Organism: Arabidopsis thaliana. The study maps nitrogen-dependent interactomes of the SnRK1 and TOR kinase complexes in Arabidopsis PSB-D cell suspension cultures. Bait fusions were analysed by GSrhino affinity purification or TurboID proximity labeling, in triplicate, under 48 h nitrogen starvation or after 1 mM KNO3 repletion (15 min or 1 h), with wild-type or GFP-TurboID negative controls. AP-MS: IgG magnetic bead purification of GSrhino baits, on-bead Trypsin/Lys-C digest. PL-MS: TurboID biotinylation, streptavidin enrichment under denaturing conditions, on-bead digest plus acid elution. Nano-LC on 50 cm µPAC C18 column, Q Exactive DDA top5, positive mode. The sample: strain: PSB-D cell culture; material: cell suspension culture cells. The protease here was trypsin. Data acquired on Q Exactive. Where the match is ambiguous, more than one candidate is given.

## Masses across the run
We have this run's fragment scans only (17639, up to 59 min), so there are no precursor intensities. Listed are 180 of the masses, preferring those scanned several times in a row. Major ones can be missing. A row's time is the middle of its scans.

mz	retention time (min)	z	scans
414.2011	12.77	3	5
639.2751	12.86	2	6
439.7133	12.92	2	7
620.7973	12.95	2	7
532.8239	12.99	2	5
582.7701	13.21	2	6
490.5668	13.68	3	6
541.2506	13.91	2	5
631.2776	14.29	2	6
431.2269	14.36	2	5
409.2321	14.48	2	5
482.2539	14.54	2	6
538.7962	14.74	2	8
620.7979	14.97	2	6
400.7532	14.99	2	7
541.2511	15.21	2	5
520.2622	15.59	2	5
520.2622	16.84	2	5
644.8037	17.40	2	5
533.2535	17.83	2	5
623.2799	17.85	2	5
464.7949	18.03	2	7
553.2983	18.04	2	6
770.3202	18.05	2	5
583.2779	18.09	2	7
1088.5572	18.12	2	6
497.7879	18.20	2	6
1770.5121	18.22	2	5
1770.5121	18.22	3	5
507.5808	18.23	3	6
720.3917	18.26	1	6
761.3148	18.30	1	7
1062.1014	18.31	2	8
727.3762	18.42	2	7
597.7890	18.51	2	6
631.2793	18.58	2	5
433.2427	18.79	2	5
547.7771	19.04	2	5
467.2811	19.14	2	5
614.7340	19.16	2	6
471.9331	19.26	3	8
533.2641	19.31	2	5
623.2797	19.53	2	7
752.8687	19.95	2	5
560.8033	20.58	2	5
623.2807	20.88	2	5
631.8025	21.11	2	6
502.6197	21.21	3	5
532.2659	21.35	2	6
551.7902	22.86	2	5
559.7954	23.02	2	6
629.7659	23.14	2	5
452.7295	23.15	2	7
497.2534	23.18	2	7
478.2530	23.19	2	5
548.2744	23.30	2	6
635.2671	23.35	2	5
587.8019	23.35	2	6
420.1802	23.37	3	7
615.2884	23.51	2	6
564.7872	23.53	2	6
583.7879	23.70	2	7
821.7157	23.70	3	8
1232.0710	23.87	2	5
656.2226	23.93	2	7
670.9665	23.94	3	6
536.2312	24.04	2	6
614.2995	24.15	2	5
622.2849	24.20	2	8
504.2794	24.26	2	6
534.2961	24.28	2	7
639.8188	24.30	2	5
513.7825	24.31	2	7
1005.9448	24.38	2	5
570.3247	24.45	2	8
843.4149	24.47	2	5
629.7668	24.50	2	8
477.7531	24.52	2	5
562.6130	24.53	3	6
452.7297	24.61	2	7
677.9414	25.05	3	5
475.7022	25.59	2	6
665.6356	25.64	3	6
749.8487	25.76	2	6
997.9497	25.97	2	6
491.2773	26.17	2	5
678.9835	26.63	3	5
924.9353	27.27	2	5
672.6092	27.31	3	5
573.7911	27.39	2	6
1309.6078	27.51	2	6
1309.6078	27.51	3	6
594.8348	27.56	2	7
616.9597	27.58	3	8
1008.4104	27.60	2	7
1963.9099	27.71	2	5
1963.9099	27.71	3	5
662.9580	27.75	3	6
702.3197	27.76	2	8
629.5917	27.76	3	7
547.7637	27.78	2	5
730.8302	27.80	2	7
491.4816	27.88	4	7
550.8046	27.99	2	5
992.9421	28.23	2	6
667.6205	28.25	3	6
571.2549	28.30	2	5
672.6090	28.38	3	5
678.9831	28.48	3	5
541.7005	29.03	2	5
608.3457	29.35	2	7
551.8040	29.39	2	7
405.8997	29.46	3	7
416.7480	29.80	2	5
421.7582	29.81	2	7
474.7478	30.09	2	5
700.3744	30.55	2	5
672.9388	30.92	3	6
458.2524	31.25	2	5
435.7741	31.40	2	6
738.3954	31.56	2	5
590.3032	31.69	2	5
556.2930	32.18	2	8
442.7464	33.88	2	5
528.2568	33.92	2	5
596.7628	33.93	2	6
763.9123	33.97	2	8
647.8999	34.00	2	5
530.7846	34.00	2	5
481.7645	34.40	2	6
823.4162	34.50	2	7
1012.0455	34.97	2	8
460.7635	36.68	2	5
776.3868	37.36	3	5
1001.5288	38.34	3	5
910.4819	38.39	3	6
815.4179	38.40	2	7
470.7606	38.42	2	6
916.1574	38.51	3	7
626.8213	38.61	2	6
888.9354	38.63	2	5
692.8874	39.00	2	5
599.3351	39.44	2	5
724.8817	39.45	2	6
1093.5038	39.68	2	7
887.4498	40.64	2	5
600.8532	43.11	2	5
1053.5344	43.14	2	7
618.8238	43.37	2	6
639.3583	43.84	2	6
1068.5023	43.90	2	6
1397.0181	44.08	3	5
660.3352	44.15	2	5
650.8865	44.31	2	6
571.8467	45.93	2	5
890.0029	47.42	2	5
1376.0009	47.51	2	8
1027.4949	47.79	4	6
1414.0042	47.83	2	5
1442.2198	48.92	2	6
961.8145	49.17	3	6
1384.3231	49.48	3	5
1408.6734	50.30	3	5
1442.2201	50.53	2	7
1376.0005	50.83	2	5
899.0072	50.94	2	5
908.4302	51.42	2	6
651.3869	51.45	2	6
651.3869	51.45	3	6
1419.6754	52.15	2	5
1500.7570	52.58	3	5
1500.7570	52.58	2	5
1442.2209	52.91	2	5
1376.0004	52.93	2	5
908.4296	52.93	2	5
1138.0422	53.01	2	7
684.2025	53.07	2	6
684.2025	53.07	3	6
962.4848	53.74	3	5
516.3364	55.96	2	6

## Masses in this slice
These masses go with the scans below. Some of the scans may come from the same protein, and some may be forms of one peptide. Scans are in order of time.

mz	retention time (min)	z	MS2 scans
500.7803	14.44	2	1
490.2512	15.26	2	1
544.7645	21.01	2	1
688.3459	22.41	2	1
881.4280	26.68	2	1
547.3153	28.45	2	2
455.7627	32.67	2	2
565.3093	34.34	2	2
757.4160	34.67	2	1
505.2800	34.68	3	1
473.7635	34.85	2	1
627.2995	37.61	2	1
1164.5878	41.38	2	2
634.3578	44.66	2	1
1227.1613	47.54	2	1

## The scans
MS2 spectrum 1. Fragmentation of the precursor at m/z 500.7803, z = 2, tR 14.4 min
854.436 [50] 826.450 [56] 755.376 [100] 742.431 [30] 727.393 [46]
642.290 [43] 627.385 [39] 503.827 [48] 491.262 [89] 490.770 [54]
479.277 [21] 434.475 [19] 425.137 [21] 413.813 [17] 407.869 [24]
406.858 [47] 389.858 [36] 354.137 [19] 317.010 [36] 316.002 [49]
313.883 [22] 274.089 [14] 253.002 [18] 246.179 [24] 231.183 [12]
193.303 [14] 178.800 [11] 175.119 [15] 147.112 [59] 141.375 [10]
Assignments: none
Shortlist: no peptide assigned

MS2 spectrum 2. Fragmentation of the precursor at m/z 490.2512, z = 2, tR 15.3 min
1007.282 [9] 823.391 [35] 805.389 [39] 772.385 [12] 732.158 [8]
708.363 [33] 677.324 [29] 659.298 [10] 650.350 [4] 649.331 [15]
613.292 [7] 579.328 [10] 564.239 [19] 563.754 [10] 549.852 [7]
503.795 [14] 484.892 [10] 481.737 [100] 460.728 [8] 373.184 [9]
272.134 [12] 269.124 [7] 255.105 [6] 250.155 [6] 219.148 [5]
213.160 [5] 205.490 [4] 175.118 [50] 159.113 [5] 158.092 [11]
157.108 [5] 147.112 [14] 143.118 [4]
Assignments:
175.118	y1
579.328	y4
708.363	y5
823.391	y6
272.134	b2
564.239	b4
677.324	b5
157.108	y1-H2O
158.092	y1-NH3
255.105	b2-NH3
373.184	a3
649.331	a5
481.737	prec-NH3^2
Shortlist:
- RDEYLQR [very strong]
Protein: Protein EXPORTIN 1A (XPO1, Q9SMV6)

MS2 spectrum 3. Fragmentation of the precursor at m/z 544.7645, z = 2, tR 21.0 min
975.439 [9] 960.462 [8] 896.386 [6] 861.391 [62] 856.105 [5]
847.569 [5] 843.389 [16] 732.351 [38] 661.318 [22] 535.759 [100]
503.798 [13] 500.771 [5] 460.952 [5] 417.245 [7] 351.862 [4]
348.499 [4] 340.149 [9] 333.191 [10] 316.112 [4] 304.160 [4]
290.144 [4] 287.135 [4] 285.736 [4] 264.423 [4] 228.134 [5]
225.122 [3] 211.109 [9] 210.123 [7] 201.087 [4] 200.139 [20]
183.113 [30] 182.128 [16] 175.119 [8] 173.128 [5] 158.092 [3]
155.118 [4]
Assignments:
175.119	y1
304.160	y2
417.245	y3
661.318	y5
732.351	y6
861.391	y7
960.462	y8
228.134	b2
158.092	y1-NH3
287.135	y2-NH3
843.389	y7-H2O
210.123	b2-H2O
211.109	b2-NH3
340.149	b3-NH3
200.139	a2
535.759	prec-H2O^2
201.087	int. EA
316.112	int. EAD
Shortlist:
- QVEADELER [very strong]
Protein: Pumilio homolog 3 (APUM3, Q9ZW02) (or a close relative)

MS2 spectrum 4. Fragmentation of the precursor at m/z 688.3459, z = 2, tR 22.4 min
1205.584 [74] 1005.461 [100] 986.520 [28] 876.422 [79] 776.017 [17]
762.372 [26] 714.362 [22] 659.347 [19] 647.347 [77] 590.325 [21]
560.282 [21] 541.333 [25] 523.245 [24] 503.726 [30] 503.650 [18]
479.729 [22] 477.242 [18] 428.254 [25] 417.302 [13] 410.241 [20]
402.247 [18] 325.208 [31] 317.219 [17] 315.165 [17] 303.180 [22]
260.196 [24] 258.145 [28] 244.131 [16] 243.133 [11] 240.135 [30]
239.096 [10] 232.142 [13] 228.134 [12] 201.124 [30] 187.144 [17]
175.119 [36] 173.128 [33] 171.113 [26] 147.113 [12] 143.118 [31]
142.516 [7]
Assignments:
175.119	y1
303.180	y2
402.247	y3
590.325	y5
647.347	y6
762.372	y7
876.422	y8
1005.461	y9
1205.584	y11
171.113	b2
258.145	b3
240.135	b3-H2O
143.118	a2
173.128	int. SL-CO
201.124	int. SL
228.134	int. VQ
243.133	int. LE
Shortlist:
- AVSLENDGSTVQR [very strong]
Protein: Asparagine--tRNA ligase, cytoplasmic 1 (SYNC1, Q9SW96)

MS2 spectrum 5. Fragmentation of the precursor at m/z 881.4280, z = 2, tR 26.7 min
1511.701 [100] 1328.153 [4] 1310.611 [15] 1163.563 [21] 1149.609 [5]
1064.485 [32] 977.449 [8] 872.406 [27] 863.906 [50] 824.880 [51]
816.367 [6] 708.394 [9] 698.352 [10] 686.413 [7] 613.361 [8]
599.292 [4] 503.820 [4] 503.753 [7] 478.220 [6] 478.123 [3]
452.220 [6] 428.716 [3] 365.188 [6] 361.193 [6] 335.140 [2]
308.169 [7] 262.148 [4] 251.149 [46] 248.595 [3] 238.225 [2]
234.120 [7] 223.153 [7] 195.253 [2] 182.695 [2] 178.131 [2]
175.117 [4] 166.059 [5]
Assignments:
175.117	y1
262.148	y2
478.220	y4
977.449	y9
1064.485	y10
1163.563	y11
1310.611	y12
1511.701	y15
824.880	y16^2
251.149	b2
308.169	b3
365.188	b4
452.220	b5
599.292	b6
698.352	b7
872.406	y8-H2O
816.367	y16-NH3^2
223.153	a2
Shortlist:
- LHGGSFVSSGQNLSESR [very strong]
Protein: Pumilio homolog 3 (APUM3, Q9ZW02)

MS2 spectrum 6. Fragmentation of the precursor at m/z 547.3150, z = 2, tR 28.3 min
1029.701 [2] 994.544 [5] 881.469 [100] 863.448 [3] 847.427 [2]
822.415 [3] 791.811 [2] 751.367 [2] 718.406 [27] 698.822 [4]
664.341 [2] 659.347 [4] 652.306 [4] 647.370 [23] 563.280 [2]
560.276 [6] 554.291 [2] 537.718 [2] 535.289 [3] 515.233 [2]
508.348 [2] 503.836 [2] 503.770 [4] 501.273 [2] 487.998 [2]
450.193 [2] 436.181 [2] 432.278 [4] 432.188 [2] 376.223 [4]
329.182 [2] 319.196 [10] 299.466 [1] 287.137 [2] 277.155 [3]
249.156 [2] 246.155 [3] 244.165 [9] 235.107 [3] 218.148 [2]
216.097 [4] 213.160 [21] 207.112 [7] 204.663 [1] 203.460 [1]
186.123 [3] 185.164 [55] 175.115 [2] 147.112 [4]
Assignments:
147.112	y1
218.148	y2
319.196	y3
432.278	y4
647.370	y6
718.406	y7
881.469	y8
994.544	y9
213.160	b2
376.223	b3
863.448	y8-H2O
185.164	a2
207.112	int. YA-CO
216.097	int. SQ
235.107	int. YA
277.155	int. IY
329.182	int. SQI
450.193	int. YASQ
Shortlist:
- VIYASQITAK [strong]
Protein: Elongation factor 2 (LOS1, Q9ASR1)

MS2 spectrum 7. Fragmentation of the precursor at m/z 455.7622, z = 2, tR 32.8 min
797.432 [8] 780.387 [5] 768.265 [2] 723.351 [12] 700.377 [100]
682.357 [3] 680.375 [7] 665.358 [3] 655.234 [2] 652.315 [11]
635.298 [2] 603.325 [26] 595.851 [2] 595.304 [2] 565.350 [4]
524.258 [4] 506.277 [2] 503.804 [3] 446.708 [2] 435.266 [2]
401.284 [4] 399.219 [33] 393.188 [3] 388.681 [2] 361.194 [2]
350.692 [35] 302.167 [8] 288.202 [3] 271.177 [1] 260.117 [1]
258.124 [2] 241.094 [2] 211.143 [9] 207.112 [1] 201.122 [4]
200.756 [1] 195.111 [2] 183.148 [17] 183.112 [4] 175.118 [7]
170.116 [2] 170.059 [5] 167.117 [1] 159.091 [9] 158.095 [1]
Assignments:
175.118	y1
393.188	y3
506.277	y4
603.325	y5
302.167	y5^2
700.377	y6
350.692	y6^2
797.432	y7
399.219	y7^2
211.143	b2
183.148	a2
167.117	int. PP-CO
195.111	int. PP
Shortlist:
- LPPPLMSR [very strong]
Protein: Pumilio homolog 3 (APUM3, Q9ZW02) (or a close relative)

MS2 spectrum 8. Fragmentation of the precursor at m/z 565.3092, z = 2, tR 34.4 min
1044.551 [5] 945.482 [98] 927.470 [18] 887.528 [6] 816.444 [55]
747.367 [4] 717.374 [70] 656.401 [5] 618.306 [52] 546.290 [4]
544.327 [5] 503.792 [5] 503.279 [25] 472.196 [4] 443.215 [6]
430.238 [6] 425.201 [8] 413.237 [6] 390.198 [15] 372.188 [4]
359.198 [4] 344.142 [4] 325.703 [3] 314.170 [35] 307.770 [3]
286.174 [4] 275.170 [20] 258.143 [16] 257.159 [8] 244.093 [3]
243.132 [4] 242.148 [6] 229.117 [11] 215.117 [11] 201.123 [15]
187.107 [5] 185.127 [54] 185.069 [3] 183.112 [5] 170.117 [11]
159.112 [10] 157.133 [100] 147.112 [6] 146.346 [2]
Assignments:
147.112	y1
275.170	y2
390.198	y3
503.279	y4
618.306	y5
717.374	y6
816.444	y7
945.482	y8
185.127	b2
314.170	b3
413.237	b4
257.159	y2-H2O
258.143	y2-NH3
372.188	y3-H2O
927.470	y8-H2O
157.133	a2
286.174	a3
201.123	int. EV-CO
229.117	int. EV
243.132	int. IE
244.093	int. DQ
344.142	int. DLD
443.215	int. EVVD
Shortlist:
- AIEVVDLDQK [very strong]
Protein: Pumilio homolog 3 (APUM3, Q9ZW02) (or a close relative)

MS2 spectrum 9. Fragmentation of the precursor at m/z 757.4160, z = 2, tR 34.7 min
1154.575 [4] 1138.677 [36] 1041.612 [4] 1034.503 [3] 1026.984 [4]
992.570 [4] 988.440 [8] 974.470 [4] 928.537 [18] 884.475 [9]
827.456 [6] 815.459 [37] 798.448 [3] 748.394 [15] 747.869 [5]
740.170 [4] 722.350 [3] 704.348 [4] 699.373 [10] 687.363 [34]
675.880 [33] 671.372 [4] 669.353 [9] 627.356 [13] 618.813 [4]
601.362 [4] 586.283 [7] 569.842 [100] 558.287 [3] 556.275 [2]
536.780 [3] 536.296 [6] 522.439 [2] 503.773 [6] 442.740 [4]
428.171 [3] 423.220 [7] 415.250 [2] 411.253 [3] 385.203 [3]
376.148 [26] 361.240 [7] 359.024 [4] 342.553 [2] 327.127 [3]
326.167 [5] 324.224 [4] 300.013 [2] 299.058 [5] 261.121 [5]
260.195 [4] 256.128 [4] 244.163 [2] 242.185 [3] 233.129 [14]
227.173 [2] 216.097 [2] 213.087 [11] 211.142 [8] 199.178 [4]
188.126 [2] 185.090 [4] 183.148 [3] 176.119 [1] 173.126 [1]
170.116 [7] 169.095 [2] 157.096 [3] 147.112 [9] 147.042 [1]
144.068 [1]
Assignments:
147.112	y1
260.195	y2
361.240	y3
687.363	y6
815.459	y7
928.537	y8
1041.612	y9
1138.677	y10
569.842	y10^2
627.356	y11^2
675.880	y12^2
261.121	b2
376.148	b3
586.283	b5
699.373	b6
827.456	b7
242.185	y2-H2O
669.353	y6-H2O
618.813	b11-H2O^2
233.129	a2
558.287	a5
671.372	a6
183.148	int. PL-CO
185.090	int. PD-CO
199.178	int. LI-CO
211.142	int. PL
213.087	int. PD
227.173	int. LI
324.224	int. PLI
326.167	int. DPL
327.127	int. PND
423.220	int. PDPL
Shortlist:
- YPDPLIKPNDTIK [very strong]
Protein: Small ribosomal subunit protein eS4z (RPS4A, Q93VH9) (or a close relative)

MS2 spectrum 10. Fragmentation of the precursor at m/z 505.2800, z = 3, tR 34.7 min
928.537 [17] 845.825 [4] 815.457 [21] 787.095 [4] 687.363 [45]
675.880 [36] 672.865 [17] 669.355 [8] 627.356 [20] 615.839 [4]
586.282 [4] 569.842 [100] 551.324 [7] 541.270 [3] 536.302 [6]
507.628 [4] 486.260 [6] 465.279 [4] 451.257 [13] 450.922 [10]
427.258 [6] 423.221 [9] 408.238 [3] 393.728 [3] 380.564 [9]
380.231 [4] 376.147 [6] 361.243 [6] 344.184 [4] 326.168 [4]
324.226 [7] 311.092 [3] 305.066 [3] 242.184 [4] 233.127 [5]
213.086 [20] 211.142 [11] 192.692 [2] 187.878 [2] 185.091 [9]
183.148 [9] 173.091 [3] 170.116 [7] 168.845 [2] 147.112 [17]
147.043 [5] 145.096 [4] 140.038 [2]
Same neutral mass as scan 9, at another charge and at about the same time. Recurring here: scan 9's y1, y3, y6, y7, y8, y10^2, y11^2 and y12^2.
Assignments:
147.112	y1
361.243	y3
687.363	y6
344.184	y6^2
815.457	y7
408.238	y7^2
928.537	y8
569.842	y10^2
380.231	y10^3
627.356	y11^2
675.880	y12^2
450.922	y12^3
376.147	b3
586.282	b5
242.184	y2-H2O
669.355	y6-H2O
233.127	a2
183.148	int. PL-CO
185.091	int. PD-CO
211.142	int. PL
213.086	int. PD
324.226	int. PLI
326.168	int. DPL
423.221	int. PDPL
536.302	int. PDPLI
451.257	y12^3 M+1
Shortlist:
- YPDPLIKPNDTIK [very strong]
Protein: Small ribosomal subunit protein eS4z (RPS4A, Q93VH9) (or a close relative)

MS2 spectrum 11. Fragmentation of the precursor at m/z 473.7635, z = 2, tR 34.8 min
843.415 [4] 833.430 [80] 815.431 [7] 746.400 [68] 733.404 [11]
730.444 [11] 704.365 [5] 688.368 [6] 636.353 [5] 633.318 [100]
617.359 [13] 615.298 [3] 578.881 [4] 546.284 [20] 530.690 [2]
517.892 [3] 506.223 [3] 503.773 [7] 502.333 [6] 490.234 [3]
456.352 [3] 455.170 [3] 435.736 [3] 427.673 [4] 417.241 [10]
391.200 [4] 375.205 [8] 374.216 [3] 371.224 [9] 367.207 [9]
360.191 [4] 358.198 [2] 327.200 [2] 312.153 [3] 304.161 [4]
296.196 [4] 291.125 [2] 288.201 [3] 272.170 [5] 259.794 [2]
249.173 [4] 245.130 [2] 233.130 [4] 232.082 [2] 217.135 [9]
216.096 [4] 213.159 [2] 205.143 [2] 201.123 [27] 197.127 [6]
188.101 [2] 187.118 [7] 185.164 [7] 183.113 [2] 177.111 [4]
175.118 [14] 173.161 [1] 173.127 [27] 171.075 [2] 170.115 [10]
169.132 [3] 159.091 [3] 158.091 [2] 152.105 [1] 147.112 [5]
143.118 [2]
Assignments:
175.118	y1
304.161	y2
417.241	y3
546.284	y4
633.318	y5
746.400	y6
833.430	y7
201.123	b2
158.091	y1-NH3
615.298	y5-H2O
815.431	y7-H2O
183.113	b2-H2O
296.196	b3-H2O
173.127	a2
Shortlist:
- LSLSELER [weak]
- LSISELER [weak]
Protein: Glutamate dehydrogenase 2 (GDH2, Q38946) (or a close relative)

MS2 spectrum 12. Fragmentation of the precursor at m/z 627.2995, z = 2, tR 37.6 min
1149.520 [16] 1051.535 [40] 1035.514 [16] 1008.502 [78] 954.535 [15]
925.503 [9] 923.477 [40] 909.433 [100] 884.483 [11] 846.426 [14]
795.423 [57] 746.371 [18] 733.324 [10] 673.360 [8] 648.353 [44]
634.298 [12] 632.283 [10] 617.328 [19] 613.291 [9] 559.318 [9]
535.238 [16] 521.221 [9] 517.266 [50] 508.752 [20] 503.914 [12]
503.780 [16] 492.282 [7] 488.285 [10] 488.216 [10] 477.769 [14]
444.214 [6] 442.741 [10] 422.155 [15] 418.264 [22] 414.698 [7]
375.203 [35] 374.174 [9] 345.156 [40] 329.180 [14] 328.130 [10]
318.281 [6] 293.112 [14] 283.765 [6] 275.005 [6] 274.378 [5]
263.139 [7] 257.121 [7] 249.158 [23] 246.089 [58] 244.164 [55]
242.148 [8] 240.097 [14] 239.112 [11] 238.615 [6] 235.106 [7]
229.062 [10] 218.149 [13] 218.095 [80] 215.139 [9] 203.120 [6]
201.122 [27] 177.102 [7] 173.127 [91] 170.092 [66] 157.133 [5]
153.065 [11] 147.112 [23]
Assignments:
147.112	y1
244.164	y2
375.203	y3
488.285	y4
617.328	y5
746.371	y6
909.433	y7
1008.502	y8
246.089	b2
345.156	b3
229.062	b2-NH3
328.130	b3-NH3
218.095	a2
374.174	int. EIM
422.155	int. YEE
521.221	int. VYEE
535.238	int. YEEI
Shortlist:
- NMVYEEIMPK [very strong]
Protein: Pumilio homolog 3 (APUM3, Q9ZW02)

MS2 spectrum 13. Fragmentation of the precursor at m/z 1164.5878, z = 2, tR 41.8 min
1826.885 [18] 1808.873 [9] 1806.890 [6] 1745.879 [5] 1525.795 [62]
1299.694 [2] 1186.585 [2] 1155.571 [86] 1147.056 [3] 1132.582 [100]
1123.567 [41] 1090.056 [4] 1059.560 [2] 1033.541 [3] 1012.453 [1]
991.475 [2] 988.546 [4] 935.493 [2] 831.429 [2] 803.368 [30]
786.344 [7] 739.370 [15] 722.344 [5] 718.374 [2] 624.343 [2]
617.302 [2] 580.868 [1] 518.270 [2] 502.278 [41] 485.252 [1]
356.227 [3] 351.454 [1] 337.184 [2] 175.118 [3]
Assignments: none
Shortlist: no peptide assigned

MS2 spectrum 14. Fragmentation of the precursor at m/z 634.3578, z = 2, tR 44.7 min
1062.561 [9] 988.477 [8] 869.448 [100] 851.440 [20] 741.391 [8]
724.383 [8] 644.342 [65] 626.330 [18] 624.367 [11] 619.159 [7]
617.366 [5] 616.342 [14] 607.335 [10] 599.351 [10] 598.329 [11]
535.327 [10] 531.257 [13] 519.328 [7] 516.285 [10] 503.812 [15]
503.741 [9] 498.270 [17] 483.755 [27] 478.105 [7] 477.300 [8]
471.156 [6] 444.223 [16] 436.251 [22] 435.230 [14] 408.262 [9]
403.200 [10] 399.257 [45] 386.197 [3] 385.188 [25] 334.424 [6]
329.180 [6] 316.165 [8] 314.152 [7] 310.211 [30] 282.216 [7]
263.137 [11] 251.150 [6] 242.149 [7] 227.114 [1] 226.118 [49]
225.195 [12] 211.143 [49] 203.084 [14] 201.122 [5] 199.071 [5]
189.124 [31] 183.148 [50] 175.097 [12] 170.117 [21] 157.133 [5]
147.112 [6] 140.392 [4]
Assignments:
189.124	y2
399.257	y4
624.367	y6
203.084	b2
316.165	b3
444.223	b4
531.257	b5
644.342	b6
741.391	b7
869.448	b8
607.335	y6-NH3
626.330	b6-H2O
851.440	b8-H2O
1062.561	b10-NH3
616.342	a6
183.148	int. LP-CO
201.122	int. SL
211.143	int. LP
226.118	int. PQ
242.149	int. LQ
310.211	int. PLV
329.180	int. LQS
436.251	int. LPQP
Shortlist:
- MALQSLPQPLVA [very strong]
Protein: Pumilio homolog 3 (APUM3, Q9ZW02)

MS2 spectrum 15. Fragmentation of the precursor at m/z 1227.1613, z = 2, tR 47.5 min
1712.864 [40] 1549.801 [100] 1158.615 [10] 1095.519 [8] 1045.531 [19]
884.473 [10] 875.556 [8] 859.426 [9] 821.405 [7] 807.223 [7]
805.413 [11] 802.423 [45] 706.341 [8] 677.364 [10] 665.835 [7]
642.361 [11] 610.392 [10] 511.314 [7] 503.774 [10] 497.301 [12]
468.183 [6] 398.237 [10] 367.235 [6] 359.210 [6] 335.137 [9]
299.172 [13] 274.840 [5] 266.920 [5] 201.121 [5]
Assignments:
802.423	y7
1045.531	y10
1158.615	y11
1549.801	y14
1712.864	y15
398.237	b4
497.301	b5
610.392	b6
884.473	y8-NH3
Shortlist:
- VVAQVLMYPFFIGSVPTQSEIK [strong]
Protein: Probable carboxylesterase 11 (CXE11, Q9LK21)

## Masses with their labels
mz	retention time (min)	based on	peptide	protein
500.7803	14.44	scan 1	unknown	-
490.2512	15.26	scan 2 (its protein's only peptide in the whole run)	RDEYLQR	XPO1 (rests on one peptide)
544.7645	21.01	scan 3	QVEADELER	APUM3 (or a close relative)
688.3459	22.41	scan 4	AVSLENDGSTVQR	SYNC1
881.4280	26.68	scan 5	LHGGSFVSSGQNLSESR	APUM3
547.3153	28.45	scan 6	VIYASQITAK	LOS1
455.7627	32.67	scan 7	LPPPLMSR	APUM3 (or a close relative)
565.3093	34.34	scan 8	AIEVVDLDQK	APUM3 (or a close relative)
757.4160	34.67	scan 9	YPDPLIKPNDTIK	RPS4A (or a close relative)
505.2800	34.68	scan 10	YPDPLIKPNDTIK	RPS4A (or a close relative)
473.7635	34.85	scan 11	LSLSELER (I or L uncertain)	GDH2 (or a close relative)
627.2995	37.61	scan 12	NMVYEEIMPK	APUM3
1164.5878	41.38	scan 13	unknown	-
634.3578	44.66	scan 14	MALQSLPQPLVA	APUM3
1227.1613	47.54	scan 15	VVAQVLMYPFFIGSVPTQSEIK	CXE11

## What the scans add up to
- Scans 3, 5, 7, 8, 12 and 14: 6 peptides of Pumilio homolog 3 (APUM3, Q9ZW02). These scans cover residues 39-47, 119-126, 437-453, 657-666, 719-728 and 953-964 of its 964 residues. 3 of the peptides could also come from a close relative.